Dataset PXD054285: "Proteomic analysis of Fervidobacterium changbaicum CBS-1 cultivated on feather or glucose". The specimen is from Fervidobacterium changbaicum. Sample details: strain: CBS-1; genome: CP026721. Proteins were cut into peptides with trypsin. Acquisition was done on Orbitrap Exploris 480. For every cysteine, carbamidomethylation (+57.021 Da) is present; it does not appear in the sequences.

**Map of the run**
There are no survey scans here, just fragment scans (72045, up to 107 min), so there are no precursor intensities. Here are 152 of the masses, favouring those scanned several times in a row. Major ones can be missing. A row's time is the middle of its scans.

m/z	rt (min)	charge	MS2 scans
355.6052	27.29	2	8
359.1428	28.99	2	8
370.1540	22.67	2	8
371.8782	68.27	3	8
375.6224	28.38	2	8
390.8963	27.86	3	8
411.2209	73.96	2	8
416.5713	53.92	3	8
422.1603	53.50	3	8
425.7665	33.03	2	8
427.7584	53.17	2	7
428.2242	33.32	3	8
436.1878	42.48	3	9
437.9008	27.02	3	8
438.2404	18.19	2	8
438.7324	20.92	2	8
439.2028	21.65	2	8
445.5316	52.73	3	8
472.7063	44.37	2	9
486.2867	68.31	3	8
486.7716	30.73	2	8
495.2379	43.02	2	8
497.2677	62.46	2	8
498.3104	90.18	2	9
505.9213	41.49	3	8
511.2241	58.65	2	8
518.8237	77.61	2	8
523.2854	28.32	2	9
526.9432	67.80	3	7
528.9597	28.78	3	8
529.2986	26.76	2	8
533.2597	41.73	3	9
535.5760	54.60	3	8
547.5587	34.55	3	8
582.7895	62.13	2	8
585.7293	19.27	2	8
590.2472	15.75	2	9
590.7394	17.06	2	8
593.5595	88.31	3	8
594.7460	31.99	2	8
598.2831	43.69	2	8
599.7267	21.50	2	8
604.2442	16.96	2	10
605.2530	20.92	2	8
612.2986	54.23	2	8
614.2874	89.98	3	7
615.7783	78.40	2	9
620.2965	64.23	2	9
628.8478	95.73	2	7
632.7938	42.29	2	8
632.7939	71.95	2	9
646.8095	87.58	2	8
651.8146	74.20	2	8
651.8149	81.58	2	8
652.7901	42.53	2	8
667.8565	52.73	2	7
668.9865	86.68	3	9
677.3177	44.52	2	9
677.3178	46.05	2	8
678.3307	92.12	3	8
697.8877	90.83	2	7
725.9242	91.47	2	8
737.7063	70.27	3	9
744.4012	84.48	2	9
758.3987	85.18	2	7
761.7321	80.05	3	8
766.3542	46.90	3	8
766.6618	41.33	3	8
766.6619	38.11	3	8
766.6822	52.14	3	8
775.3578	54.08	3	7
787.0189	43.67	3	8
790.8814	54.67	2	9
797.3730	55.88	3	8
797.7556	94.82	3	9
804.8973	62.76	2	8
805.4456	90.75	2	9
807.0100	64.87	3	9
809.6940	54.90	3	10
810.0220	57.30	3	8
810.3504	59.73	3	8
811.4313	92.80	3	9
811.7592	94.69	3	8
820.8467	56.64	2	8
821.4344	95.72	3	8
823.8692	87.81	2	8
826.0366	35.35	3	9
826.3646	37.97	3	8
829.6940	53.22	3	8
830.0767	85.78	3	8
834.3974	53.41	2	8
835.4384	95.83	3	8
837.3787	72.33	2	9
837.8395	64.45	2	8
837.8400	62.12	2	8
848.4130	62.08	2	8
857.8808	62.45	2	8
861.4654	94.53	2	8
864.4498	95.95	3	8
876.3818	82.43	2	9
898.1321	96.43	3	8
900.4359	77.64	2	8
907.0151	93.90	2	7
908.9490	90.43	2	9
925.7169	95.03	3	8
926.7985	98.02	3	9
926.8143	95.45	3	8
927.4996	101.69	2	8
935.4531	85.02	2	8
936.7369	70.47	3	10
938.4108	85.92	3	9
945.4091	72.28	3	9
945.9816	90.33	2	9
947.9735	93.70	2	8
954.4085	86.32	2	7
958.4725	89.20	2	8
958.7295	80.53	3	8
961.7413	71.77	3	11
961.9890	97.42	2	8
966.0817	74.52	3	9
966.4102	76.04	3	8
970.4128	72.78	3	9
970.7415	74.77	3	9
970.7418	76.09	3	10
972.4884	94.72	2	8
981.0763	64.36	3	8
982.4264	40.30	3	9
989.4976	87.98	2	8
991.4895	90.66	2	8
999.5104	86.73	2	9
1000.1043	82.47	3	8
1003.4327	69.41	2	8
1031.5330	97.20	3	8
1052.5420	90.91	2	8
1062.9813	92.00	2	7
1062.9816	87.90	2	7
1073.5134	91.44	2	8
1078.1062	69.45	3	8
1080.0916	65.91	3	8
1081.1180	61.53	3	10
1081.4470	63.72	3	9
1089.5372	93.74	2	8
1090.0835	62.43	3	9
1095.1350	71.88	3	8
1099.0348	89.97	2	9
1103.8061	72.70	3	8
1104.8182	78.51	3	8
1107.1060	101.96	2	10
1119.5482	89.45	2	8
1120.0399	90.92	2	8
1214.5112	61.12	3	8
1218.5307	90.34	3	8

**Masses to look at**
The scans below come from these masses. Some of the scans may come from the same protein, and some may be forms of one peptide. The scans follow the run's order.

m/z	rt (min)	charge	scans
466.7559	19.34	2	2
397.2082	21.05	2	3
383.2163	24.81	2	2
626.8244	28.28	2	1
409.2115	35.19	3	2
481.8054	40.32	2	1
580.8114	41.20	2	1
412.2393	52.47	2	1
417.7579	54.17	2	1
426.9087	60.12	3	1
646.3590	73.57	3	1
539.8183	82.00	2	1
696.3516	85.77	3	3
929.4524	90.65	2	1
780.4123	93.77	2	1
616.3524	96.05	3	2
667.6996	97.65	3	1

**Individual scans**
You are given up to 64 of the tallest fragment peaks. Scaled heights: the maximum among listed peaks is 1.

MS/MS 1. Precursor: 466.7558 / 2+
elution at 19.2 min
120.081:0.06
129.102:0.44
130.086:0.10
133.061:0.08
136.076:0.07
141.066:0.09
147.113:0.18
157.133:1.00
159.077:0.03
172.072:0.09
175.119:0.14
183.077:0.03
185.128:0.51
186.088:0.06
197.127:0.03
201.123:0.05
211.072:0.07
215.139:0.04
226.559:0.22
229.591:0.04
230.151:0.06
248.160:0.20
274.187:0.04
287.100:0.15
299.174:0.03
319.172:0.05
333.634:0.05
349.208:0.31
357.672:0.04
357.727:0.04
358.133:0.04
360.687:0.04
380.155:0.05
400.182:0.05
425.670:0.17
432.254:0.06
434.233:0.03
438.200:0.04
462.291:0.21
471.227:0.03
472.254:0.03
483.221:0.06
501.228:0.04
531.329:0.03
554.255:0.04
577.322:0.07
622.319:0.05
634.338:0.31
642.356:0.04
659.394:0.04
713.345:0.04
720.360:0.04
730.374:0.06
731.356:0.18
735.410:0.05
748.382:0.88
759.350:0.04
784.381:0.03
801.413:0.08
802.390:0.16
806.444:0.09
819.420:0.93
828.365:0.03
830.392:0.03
Identified fragments: {"y1": 147.11, "y2": 248.16, "y3": 349.21, "y4": 462.29, "y5": 577.32, "y6": 634.34, "y7": 748.38, "y8": 819.42, "b2": 185.13, "b3": 299.17, "y1-H2O": 129.10, "y1-NH3": 130.09, "y2-H2O": 230.15, "y7-H2O": 730.37, "y7-NH3": 731.36, "y8-H2O": 801.41, "y8-NH3": 802.39, "a2": 157.13, "int NG": 172.07, "int AN": 186.09, "int LT-H2O": 197.13, "int LT": 215.14, "int NGD": 287.10, "int ANGD": 358.13, "int NGDL": 400.18}
Proposed sequence: IANGDLTTK [near certain]

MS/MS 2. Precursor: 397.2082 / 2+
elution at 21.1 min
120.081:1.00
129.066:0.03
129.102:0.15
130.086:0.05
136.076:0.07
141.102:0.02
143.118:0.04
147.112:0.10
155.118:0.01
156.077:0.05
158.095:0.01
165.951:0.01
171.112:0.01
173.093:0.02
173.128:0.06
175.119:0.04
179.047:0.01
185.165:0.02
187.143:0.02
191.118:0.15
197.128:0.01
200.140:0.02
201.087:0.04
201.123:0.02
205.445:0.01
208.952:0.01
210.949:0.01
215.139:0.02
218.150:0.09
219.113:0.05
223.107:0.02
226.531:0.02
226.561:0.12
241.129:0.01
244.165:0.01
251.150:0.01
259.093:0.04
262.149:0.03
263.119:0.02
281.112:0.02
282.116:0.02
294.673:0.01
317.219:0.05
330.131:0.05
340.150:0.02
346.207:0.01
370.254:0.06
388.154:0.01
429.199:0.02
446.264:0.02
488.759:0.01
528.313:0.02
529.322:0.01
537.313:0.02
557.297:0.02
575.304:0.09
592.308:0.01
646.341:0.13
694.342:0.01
Identified fragments: {"y1": 147.11, "y2": 218.15, "y3": 317.22, "y4": 446.26, "y5": 575.30, "y6": 646.34, "b2": 219.11, "y1-H2O": 129.10, "y1-NH3": 130.09, "y2-H2O": 200.14, "y2-NH3": 201.12, "y5-H2O": 557.30, "a2": 191.12, "int VA-CO": 143.12, "int VA": 171.11, "int AE-CO": 173.09, "int AE": 201.09, "int EE": 259.09, "int AEE": 330.13, "int AEEV": 429.20, "Imm-F": 120.08}
Proposed sequence: FAEEVAK [near certain]

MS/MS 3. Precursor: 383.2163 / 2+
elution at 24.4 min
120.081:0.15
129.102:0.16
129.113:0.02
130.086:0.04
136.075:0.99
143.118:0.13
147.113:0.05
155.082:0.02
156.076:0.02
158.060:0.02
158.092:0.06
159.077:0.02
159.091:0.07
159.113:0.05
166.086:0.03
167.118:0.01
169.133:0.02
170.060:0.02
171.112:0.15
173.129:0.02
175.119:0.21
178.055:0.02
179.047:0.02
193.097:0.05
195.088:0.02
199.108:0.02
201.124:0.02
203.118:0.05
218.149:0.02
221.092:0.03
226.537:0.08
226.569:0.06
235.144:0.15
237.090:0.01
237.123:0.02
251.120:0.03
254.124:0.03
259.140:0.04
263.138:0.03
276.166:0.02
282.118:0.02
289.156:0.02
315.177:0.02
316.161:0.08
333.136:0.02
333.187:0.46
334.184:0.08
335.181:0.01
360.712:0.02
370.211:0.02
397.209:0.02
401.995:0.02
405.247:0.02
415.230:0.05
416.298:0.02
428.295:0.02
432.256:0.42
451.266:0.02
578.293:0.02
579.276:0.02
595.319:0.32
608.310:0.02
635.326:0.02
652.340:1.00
Identified fragments: {"y1": 175.12, "y2": 276.17, "y3": 333.19, "y4": 432.26, "y5": 595.32, "y6": 652.34, "b2": 171.11, "y1-NH3": 158.09, "y2-NH3": 259.14, "y3-H2O": 315.18, "y5-NH3": 578.29, "y5-H2O^2": 289.16, "b4-H2O": 415.23, "a2": 143.12, "int GT": 159.08, "int GY-CO": 193.10, "int GY": 221.09, "int YV-CO": 235.14, "int YV": 263.14, "Imm-R": 129.11, "Imm-Y": 136.08}
Proposed sequence: LGYVGTR [near certain]

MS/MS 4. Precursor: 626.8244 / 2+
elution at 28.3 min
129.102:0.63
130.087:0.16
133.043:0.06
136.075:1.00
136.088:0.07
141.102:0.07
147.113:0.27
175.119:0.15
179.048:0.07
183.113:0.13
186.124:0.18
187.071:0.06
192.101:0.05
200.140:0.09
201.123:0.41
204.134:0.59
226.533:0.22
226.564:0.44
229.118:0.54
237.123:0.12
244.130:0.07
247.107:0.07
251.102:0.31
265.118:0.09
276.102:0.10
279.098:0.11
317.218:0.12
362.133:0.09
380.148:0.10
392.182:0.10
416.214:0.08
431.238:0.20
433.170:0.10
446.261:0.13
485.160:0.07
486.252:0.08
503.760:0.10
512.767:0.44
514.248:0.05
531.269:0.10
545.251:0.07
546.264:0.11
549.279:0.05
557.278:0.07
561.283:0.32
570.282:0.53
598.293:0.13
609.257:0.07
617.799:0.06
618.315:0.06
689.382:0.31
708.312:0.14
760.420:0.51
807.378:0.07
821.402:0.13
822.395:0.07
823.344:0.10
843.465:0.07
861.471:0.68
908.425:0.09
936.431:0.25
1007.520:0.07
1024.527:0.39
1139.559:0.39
Identified fragments: {"y1": 147.11, "y2": 204.13, "y3": 317.22, "y4": 446.26, "y5": 561.28, "y6": 689.38, "y7": 760.42, "y8": 861.47, "y8^2": 431.24, "y9": 1024.53, "y9^2": 512.77, "y10": 1139.56, "y10^2": 570.28, "b2": 229.12, "b3": 392.18, "b8": 936.43, "y1-H2O": 129.10, "y1-NH3": 130.09, "y2-H2O": 186.12, "y8-H2O": 843.47, "y9-H2O^2": 503.76, "a2": 201.12, "p-NH3^2": 618.32, "int AK": 200.14, "int YT-CO": 237.12, "int KD": 244.13, "int YT-H2O": 247.11, "int DY-CO": 251.10, "int YT": 265.12, "int DY": 279.10, "int DYT-H2O": 362.13, "int DYT": 380.15, "int TAKD": 416.21, "int KDEI": 486.25, "Imm-Y": 136.08}
Proposed sequence: IDYTAKDEIGK [near certain]

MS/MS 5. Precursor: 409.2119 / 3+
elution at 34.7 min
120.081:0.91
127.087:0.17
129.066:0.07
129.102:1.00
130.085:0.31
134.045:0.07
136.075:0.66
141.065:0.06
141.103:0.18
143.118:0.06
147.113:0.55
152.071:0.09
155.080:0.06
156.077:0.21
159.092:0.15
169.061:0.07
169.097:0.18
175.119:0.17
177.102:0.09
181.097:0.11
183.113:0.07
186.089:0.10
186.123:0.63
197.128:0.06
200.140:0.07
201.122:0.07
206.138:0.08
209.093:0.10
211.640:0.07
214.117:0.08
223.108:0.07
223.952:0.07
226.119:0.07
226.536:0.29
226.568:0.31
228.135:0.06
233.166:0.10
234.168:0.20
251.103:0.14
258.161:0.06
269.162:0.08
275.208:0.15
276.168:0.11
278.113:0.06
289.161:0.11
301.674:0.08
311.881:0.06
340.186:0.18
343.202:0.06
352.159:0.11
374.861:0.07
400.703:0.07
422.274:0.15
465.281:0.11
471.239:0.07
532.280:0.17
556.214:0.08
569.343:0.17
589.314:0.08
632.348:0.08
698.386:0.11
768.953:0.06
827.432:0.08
Identified fragments: {"y1": 147.11, "y2": 275.21, "y3": 422.27, "y3^2": 211.64, "y4": 569.34, "y5": 698.39, "y6": 827.43, "y7^2": 471.24, "b2": 214.12, "y1-H2O": 129.10, "y1-NH3": 130.09, "a2": 186.12, "Imm-F": 120.08}
Proposed sequence: NVANEEFFKK [near certain]

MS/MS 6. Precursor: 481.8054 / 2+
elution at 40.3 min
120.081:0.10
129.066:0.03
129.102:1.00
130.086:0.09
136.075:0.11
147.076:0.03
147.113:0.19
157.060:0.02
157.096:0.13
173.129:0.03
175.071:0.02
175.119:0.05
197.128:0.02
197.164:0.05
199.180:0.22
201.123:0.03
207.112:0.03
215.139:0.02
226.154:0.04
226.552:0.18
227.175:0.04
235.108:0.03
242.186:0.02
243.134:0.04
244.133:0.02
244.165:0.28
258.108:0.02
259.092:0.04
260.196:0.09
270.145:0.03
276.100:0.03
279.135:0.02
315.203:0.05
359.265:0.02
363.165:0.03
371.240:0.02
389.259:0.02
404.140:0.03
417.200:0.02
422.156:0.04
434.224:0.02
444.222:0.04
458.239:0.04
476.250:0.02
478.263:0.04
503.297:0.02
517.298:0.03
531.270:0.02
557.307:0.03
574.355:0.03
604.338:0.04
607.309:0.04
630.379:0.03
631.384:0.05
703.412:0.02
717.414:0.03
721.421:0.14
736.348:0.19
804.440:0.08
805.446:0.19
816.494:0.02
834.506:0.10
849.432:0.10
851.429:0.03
Identified fragments: {"y1": 147.11, "y2": 260.20, "y3": 359.27, "y5": 574.36, "y6": 721.42, "y7": 834.51, "b2": 242.19, "b4": 503.30, "b5": 604.34, "b6": 703.41, "b7": 816.49, "y1-H2O": 129.10, "y1-NH3": 130.09, "b3-H2O": 371.24, "Imm-F": 120.08}
Proposed sequence: KLFNTVLK [near certain]
Probably co-isolated: ILEEYAPK, 2+, precursor 481.76. Ions: b2 227.18, y2 244.17, y3 315.20, y4 478.26, y5 607.31, y6 736.35, y7 849.43

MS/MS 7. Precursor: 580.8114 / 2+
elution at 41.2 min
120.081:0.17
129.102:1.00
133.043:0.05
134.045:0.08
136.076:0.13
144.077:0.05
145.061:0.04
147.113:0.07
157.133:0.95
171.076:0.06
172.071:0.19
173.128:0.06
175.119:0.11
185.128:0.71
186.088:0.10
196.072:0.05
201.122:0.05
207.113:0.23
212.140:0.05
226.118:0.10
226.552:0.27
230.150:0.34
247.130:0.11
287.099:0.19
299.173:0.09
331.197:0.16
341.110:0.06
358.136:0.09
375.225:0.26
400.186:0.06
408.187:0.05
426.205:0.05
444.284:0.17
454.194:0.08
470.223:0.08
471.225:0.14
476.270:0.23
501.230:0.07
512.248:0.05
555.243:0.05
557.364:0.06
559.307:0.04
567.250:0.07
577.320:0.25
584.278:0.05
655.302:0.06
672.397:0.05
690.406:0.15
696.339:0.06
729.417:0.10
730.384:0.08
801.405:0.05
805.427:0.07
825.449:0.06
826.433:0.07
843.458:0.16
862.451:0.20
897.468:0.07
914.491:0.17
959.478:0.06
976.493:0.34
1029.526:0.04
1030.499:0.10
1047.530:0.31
Against scan 1, this peptide measures about 228.11 Da heavier. The peaks in common include that scan's b2 and b3. Shifted by that mass: scan 1's y1 to 375.23 (y3 here), y2 to 476.27 (y4 here), y3 to 577.32 (y5 here), y4 to 690.41 (y6 here), y5 to 805.43 (y7 here).
Identified fragments: {"y1": 134.05, "y2": 247.13, "y3": 375.23, "y4": 476.27, "y5": 577.32, "y6": 690.41, "y7": 805.43, "y8": 862.45, "y9": 976.49, "y10": 1047.53, "b2": 185.13, "b3": 299.17, "b5": 471.23, "b9": 914.49, "y5-H2O": 559.31, "y6-H2O": 672.40, "y9-NH3": 959.48, "y10-H2O": 1029.53, "y10-NH3": 1030.50, "b5-NH3": 454.19, "b9-NH3": 897.47, "a2": 157.13, "int NG-CO": 144.08, "int NG": 172.07, "int AN": 186.09, "int TK-H2O": 212.14, "int TK": 230.15, "int NGD": 287.10, "int TTK": 331.20, "int ANGD": 358.14, "int NGDL": 400.19, "int LTTK": 444.28}
Proposed sequence: IANGDLTTKID [near certain]

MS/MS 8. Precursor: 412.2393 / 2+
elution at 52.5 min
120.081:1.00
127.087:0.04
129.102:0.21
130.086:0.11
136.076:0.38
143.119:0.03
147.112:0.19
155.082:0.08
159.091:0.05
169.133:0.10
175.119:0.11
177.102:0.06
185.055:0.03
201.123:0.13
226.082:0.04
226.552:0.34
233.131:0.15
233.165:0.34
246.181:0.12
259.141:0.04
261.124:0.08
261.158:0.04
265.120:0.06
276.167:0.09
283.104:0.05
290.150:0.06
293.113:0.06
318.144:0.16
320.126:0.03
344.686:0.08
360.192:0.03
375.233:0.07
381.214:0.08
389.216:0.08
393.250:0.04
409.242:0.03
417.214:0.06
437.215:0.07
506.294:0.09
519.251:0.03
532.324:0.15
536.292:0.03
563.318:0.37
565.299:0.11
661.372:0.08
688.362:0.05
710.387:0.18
Identified fragments: {"y1": 147.11, "y2": 246.18, "y3": 409.24, "y4": 506.29, "y5": 563.32, "y6": 710.39, "b2": 261.16, "y1-H2O": 129.10, "y1-NH3": 130.09, "a2": 233.17, "int GP-CO": 127.09, "int GP": 155.08, "int PY": 261.12, "int GPY": 318.14, "int PYV": 360.19, "int GPYV": 417.21, "Imm-F": 120.08, "Imm-Y": 136.08}
Proposed sequence: LFGPYVK [near certain]

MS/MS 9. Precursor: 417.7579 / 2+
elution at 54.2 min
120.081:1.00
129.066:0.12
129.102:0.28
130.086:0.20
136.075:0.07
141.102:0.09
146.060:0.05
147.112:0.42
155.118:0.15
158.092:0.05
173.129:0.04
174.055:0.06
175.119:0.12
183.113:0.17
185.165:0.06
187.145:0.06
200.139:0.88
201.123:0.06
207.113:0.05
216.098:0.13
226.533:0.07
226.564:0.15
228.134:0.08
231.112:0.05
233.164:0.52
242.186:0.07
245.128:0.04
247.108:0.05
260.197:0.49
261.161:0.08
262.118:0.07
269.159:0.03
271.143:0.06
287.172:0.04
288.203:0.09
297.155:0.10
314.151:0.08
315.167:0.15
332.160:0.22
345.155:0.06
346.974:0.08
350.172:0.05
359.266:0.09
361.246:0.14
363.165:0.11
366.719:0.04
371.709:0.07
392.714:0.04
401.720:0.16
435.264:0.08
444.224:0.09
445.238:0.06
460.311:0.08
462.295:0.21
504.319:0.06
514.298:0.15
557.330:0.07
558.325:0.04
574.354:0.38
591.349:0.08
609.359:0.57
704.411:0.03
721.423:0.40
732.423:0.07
Relative to scan 6, this peptide measures about 128.10 Da lighter. Shared peaks include scan 6's y1, y2, y3, y5 and y6.
Identified fragments: {"y1": 147.11, "y2": 260.20, "y3": 359.27, "y4": 460.31, "y5": 574.35, "y6": 721.42, "b2": 261.16, "y1-H2O": 129.10, "y1-NH3": 130.09, "y2-H2O": 242.19, "y5-NH3": 557.33, "a2": 233.16, "int NTV-H2O": 297.16, "int NTV": 315.17, "int FNT-H2O": 345.16, "int FNT": 363.17, "Imm-F": 120.08}
Proposed sequence: LFNTVLK [very likely]

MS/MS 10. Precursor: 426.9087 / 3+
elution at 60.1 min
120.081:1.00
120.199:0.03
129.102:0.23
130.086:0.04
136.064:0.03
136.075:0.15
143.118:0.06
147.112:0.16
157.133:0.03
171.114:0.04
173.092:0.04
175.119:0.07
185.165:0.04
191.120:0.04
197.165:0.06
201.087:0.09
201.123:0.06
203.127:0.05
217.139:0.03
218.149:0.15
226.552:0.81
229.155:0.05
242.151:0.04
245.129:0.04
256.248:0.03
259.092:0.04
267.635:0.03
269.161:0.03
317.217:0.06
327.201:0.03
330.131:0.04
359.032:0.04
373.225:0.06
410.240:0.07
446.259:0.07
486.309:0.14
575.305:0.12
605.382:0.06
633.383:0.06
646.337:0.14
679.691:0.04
Against scan 2, the neutral mass is about 485.30 Da heavier. Shared peaks include scan 2's y1, y2, y3, y4, y5 and y6.
Identified fragments: {"y1": 147.11, "y2": 218.15, "y3": 317.22, "y4": 446.26, "y5": 575.31, "y6": 646.34, "b3": 373.23, "b4": 486.31, "b5": 633.38, "y1-H2O": 129.10, "y1-NH3": 130.09, "y2-NH3": 201.12, "a5": 605.38, "int AE-CO": 173.09, "int AE": 201.09, "int LM": 245.13, "int EE": 259.09, "int AEE": 330.13, "Imm-F": 120.08}
Proposed sequence: KLMLFAEEVAK [near certain]

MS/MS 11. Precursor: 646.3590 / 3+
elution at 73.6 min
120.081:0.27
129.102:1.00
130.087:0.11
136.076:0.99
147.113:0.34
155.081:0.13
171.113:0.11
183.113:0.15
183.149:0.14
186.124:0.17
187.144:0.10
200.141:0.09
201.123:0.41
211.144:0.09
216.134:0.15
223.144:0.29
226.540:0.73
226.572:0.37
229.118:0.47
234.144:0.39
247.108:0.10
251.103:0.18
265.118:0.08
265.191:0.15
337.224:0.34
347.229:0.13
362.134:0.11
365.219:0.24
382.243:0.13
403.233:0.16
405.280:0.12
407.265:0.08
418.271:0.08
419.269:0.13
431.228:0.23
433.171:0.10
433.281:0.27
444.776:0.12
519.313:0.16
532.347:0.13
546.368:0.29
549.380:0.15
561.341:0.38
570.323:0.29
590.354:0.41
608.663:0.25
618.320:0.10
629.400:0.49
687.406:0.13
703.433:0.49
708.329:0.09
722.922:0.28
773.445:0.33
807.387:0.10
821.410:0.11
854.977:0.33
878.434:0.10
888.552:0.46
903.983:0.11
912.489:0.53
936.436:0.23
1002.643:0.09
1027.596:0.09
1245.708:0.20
Compared with scan 4, this peptide measures about 684.42 Da heavier. The peaks in common include that scan's b2, b8 and y1. Moved by the same mass, divided by the ion's charge: scan 4's y2 to 888.55 (y9 here), y5 to 1245.71 (y12 here), y8^2 to 773.45 (y15^2 here), y9^2 to 854.98 (y16^2 here), y10^2 to 912.49 (y17^2 here).
Identified fragments: {"y1": 147.11, "y2": 234.14, "y3": 347.23, "y4": 418.27, "y5": 519.31, "y6": 590.35, "y7": 703.43, "y9": 888.55, "y9^2": 444.78, "y12": 1245.71, "y13^2": 687.41, "y14^2": 722.92, "y15^2": 773.45, "y16^2": 854.98, "y16^3": 570.32, "y17^2": 912.49, "y17^3": 608.66, "b2": 229.12, "b7": 807.39, "b8": 936.44, "y1-H2O": 129.10, "y1-NH3": 130.09, "y2-H2O": 216.13, "y8-H2O^2": 407.27, "y17-NH3^2": 903.98, "a2": 201.12, "int IG": 171.11, "int GK": 186.12, "int AK": 200.14, "int YT-H2O": 247.11, "int YT": 265.12, "Imm-Y": 136.08}
Proposed sequence: IDYTAKDEIGKLATALSK [near certain]

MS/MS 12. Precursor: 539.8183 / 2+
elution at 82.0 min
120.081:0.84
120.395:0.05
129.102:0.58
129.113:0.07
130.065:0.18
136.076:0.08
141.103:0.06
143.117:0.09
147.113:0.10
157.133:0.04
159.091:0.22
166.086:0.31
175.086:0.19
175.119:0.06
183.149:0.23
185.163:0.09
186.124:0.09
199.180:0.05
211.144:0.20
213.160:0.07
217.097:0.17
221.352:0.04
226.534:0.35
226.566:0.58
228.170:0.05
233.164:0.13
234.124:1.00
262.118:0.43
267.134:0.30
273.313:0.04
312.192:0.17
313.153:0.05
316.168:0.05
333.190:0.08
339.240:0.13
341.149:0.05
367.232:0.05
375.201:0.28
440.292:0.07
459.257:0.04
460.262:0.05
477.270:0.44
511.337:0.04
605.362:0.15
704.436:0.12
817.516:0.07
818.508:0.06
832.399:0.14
Identified fragments: {"y1": 166.09, "y2": 267.13, "y4": 477.27, "y5": 605.36, "y6": 704.44, "y7": 817.52, "b2": 262.12, "b3": 375.20, "y4-H2O": 459.26, "a2": 234.12, "int PI-CO": 183.15, "int IV-CO": 185.16, "int PI": 211.14, "int IV": 213.16, "int VK": 228.17, "int PIT": 312.19, "int KPI": 339.24, "Imm-F": 120.08}
Proposed sequence: NFIVKPITF [near certain]

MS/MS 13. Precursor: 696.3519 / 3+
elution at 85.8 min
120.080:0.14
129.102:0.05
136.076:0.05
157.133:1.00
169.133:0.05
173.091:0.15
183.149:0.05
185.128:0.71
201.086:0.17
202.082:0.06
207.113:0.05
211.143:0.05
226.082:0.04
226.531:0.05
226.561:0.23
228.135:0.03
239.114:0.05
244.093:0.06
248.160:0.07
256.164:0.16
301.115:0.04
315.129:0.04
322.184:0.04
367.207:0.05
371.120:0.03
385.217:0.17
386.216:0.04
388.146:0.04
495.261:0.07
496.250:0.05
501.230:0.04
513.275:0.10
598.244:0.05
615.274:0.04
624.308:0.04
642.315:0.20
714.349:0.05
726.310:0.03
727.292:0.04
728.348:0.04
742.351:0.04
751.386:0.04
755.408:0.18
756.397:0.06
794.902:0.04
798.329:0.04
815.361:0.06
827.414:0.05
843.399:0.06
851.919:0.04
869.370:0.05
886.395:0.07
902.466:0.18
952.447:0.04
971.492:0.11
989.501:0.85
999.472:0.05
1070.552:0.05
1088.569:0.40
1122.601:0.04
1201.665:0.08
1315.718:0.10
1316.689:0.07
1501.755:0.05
Identified fragments: {"y2": 248.16, "y3": 385.22, "y4": 513.28, "y5": 642.32, "y6": 755.41, "y7": 902.47, "y8": 989.50, "y8^2": 495.26, "y9": 1088.57, "y10": 1201.67, "y11": 1315.72, "y13": 1501.76, "y13^2": 751.39, "y14^2": 794.90, "y15^2": 851.92, "b2": 185.13, "b3": 256.16, "b9": 886.40, "b10": 999.47, "y1-H2O": 129.10, "y3-H2O": 367.21, "y4-NH3": 496.25, "y5-H2O": 624.31, "y8-H2O": 971.49, "y9-H2O": 1070.55, "y12-NH3^2": 714.35, "y15-NH3^2": 843.40, "b9-NH3": 869.37, "a2": 157.13, "int AE-CO": 173.09, "int AE": 201.09, "int NS": 202.08, "int EN-H2O": 226.08, "int NL": 228.14, "int HT": 239.11, "int EN": 244.09, "int GEN": 301.12, "int AEN": 315.13, "int ENSG": 388.15, "Imm-F": 120.08}
Proposed sequence: ALAENSGENLVSFIEQHTK [near certain]

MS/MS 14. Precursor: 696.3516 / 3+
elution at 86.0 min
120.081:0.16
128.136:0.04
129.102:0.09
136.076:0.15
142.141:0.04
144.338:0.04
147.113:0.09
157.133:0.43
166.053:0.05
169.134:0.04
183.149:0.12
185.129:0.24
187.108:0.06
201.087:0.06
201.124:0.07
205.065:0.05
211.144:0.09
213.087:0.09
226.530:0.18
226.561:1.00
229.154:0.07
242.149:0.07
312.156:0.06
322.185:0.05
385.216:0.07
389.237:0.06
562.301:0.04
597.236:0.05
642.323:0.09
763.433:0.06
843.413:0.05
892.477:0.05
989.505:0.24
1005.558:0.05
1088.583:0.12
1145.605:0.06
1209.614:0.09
Same precursor as scan 13 and at about the same time. The peaks in common include that scan's b2, y5, y8 and y9.
Identified fragments: {"y1": 147.11, "y5": 642.32, "y8": 989.51, "y9": 1088.58, "b2": 185.13, "b4": 385.22, "y1-H2O": 129.10, "y15-NH3^2": 843.41, "a2": 157.13, "Imm-F": 120.08}
Proposed sequence: ALAENSGENLVSFIEQHTK [very likely]

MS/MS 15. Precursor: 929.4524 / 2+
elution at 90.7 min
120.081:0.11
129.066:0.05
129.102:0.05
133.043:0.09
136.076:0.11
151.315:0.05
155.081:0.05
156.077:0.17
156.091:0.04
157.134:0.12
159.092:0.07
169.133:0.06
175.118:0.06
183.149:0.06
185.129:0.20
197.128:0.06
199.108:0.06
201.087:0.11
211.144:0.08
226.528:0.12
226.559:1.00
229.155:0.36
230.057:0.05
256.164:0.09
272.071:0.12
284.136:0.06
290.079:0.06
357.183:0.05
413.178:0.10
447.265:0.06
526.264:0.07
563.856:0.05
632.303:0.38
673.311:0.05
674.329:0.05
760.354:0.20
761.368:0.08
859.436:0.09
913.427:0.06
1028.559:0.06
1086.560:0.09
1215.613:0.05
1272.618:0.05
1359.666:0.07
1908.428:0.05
Compared with scan 14, this peptide measures about 229.14 Da lighter. Recurring here: scan 14's b2. Moved by the same mass: scan 14's y5 to 413.18 (y3 here), y8 to 760.35 (y6 here), y9 to 859.44 (y7 here).
Identified fragments: {"y1": 156.08, "y2": 284.14, "y3": 413.18, "y4": 526.26, "y6": 760.35, "y7": 859.44, "y9": 1086.56, "y10": 1215.61, "y11": 1272.62, "y12": 1359.67, "b2": 185.13, "b3": 256.16, "a2": 157.13, "Imm-F": 120.08}
Proposed sequence: ALAENSGENLVSFIEQH [near certain]

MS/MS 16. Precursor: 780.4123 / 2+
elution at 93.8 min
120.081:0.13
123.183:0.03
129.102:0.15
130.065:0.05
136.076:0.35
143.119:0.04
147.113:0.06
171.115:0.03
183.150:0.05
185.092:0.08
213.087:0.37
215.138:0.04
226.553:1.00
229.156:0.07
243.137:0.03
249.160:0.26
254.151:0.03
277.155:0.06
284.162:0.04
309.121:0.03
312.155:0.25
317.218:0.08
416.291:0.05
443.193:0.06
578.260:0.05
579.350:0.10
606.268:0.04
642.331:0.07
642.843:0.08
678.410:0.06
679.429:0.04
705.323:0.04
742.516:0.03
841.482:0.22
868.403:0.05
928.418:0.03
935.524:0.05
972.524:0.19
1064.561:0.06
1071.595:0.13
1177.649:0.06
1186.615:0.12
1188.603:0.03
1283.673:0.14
Identified fragments: {"y1": 147.11, "y3": 317.22, "y4": 416.29, "y5": 579.35, "y6": 678.41, "y7": 841.48, "y8": 972.52, "y9": 1071.60, "y10": 1186.62, "y11": 1283.67, "y11^2": 642.33, "b2": 277.16, "y1-H2O": 129.10, "a2": 249.16, "int PDV": 312.16, "int PDVM": 443.19, "int PDVMYV": 705.32, "Imm-Y": 136.08}
Proposed sequence: IYPDVMYVYVGLK [near certain]

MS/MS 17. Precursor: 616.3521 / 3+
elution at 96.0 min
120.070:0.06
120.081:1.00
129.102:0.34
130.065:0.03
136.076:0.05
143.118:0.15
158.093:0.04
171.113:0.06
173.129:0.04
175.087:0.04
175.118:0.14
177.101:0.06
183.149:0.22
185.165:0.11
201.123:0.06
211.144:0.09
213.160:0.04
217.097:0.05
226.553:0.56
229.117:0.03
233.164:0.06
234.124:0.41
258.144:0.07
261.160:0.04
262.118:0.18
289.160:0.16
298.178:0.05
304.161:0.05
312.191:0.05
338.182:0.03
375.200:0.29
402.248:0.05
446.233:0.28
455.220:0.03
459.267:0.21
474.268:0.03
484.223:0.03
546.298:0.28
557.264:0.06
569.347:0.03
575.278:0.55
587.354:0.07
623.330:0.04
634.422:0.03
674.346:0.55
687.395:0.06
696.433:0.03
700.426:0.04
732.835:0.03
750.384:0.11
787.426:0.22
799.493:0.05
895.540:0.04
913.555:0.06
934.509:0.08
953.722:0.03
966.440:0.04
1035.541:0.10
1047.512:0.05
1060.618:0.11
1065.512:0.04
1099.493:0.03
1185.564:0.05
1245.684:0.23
Compared with scan 12, the neutral mass is about 768.41 Da heavier. Shared peaks include that scan's b2 and b3. Shifted by that mass: that scan's y1 to 934.51 (y8 here), y2 to 1035.54 (y9 here), y4 to 1245.68 (y11 here).
Identified fragments: {"y1": 175.12, "y2": 304.16, "y4": 446.23, "y5": 575.28, "y6": 674.35, "y7": 787.43, "y8": 934.51, "y9": 1035.54, "y11": 1245.68, "y12^2": 687.40, "b2": 262.12, "b3": 375.20, "b4": 474.27, "b8": 913.56, "b9": 1060.62, "b10^2": 587.35, "y1-NH3": 158.09, "y5-H2O": 557.26, "b8-H2O": 895.54, "a2": 234.12, "int PI-CO": 183.15, "int IV-CO": 185.17, "int VE-CO": 201.12, "int PI": 211.14, "int IV": 213.16, "int VE": 229.12, "int FI-CO": 233.16, "int FI": 261.16, "int PIT": 312.19, "Imm-F": 120.08}
Proposed sequence: NFIVKPITFLVEAAER [near certain]

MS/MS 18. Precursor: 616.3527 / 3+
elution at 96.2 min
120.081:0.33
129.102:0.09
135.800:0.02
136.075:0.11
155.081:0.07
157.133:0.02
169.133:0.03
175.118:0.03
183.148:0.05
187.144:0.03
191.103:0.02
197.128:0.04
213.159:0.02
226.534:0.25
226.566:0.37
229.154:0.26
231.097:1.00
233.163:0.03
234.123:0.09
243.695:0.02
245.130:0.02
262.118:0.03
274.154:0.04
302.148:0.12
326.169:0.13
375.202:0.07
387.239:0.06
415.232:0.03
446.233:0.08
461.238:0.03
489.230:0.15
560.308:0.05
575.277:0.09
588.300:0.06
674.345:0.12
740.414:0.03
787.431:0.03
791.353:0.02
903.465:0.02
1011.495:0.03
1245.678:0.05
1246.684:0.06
The same precursor as scan 17 and at about the same time. The peaks in common include that scan's b2, b3, y1, y4, y5, y6, y7 and y11.
Identified fragments: {"y1": 175.12, "y4": 446.23, "y5": 575.28, "y6": 674.35, "y7": 787.43, "y11": 1245.68, "b2": 262.12, "b3": 375.20, "a2": 234.12, "Imm-F": 120.08, "y11 iso1": 1246.68}
Proposed sequence: NFIVKPITFLVEAAER [near certain]

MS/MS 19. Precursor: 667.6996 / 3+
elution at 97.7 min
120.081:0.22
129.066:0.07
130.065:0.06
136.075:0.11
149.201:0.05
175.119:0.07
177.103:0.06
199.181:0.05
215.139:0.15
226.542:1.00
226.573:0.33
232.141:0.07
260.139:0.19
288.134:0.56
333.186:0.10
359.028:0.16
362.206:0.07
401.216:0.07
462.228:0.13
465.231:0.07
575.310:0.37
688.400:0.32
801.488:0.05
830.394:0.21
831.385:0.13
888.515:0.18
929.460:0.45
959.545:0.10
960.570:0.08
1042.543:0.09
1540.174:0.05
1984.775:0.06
Identified fragments: {"y1": 175.12, "y2": 232.14, "y3": 333.19, "y4": 462.23, "y5": 575.31, "y6": 688.40, "y7": 801.49, "y8": 888.52, "y9": 959.55, "b8": 830.39, "b9": 929.46, "b9^2": 465.23, "b10": 1042.54}
Proposed sequence: KAEISDADVIASLILETGR [near certain]

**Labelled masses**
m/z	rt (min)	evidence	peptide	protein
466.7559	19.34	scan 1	IANGDLTTK	Methyl-accepting chemotaxis protein (A0ABX5QUQ0)
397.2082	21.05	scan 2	FAEEVAK	N-acetyltransferase (A0ABX5QS56)
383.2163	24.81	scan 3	LGYVGTR	N-acetyltransferase (A0ABX5QS56)
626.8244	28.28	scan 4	IDYTAKDEIGK	Methyl-accepting chemotaxis protein (A0ABX5QUQ0)
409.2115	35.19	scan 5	NVANEEFFKK	Methyl-accepting chemotaxis protein (A0ABX5QUQ0)
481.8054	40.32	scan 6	KLFNTVLK	Methyl-accepting chemotaxis protein (A0ABX5QUQ0)
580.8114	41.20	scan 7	IANGDLTTKID	Methyl-accepting chemotaxis protein (A0ABX5QUQ0)
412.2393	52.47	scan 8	LFGPYVK	N-acetyltransferase (A0ABX5QS56)
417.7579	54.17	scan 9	LFNTVLK	Methyl-accepting chemotaxis protein (A0ABX5QUQ0)
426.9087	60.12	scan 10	KLMLFAEEVAK	N-acetyltransferase (A0ABX5QS56)
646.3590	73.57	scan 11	IDYTAKDEIGKLATALSK	Methyl-accepting chemotaxis protein (A0ABX5QUQ0)
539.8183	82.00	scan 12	NFIVKPITF	Methyl-accepting chemotaxis protein (A0ABX5QUQ0)
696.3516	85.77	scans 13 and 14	ALAENSGENLVSFIEQHTK	Methyl-accepting chemotaxis protein (A0ABX5QUQ0)
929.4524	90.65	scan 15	ALAENSGENLVSFIEQH	Methyl-accepting chemotaxis protein (A0ABX5QUQ0)
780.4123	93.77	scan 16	IYPDVMYVYVGLK	Methyl-accepting chemotaxis protein (A0ABX5QUQ0)
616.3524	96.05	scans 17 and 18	NFIVKPITFLVEAAER	Methyl-accepting chemotaxis protein (A0ABX5QUQ0)
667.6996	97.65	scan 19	KAEISDADVIASLILETGR	N-acetyltransferase (A0ABX5QS56)

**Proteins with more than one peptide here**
- Scans 1, 4, 5, 6, 7, 9, 11, 12, 13, 14, 15, 16, 17 and 18: 12 peptides of Methyl-accepting chemotaxis protein (CBS1_09225, A0ABX5QUQ0). These scans cover residues 46-64, 91-111, 222-231 and 304-346 of its 661 residues.
- Scans 2, 3, 8, 10 and 19: 5 peptides of N-acetyltransferase (CBS1_05505, A0ABX5QS56). These scans cover residues 6-24, 30-36, 136-146 and 171-177 of its 202 residues.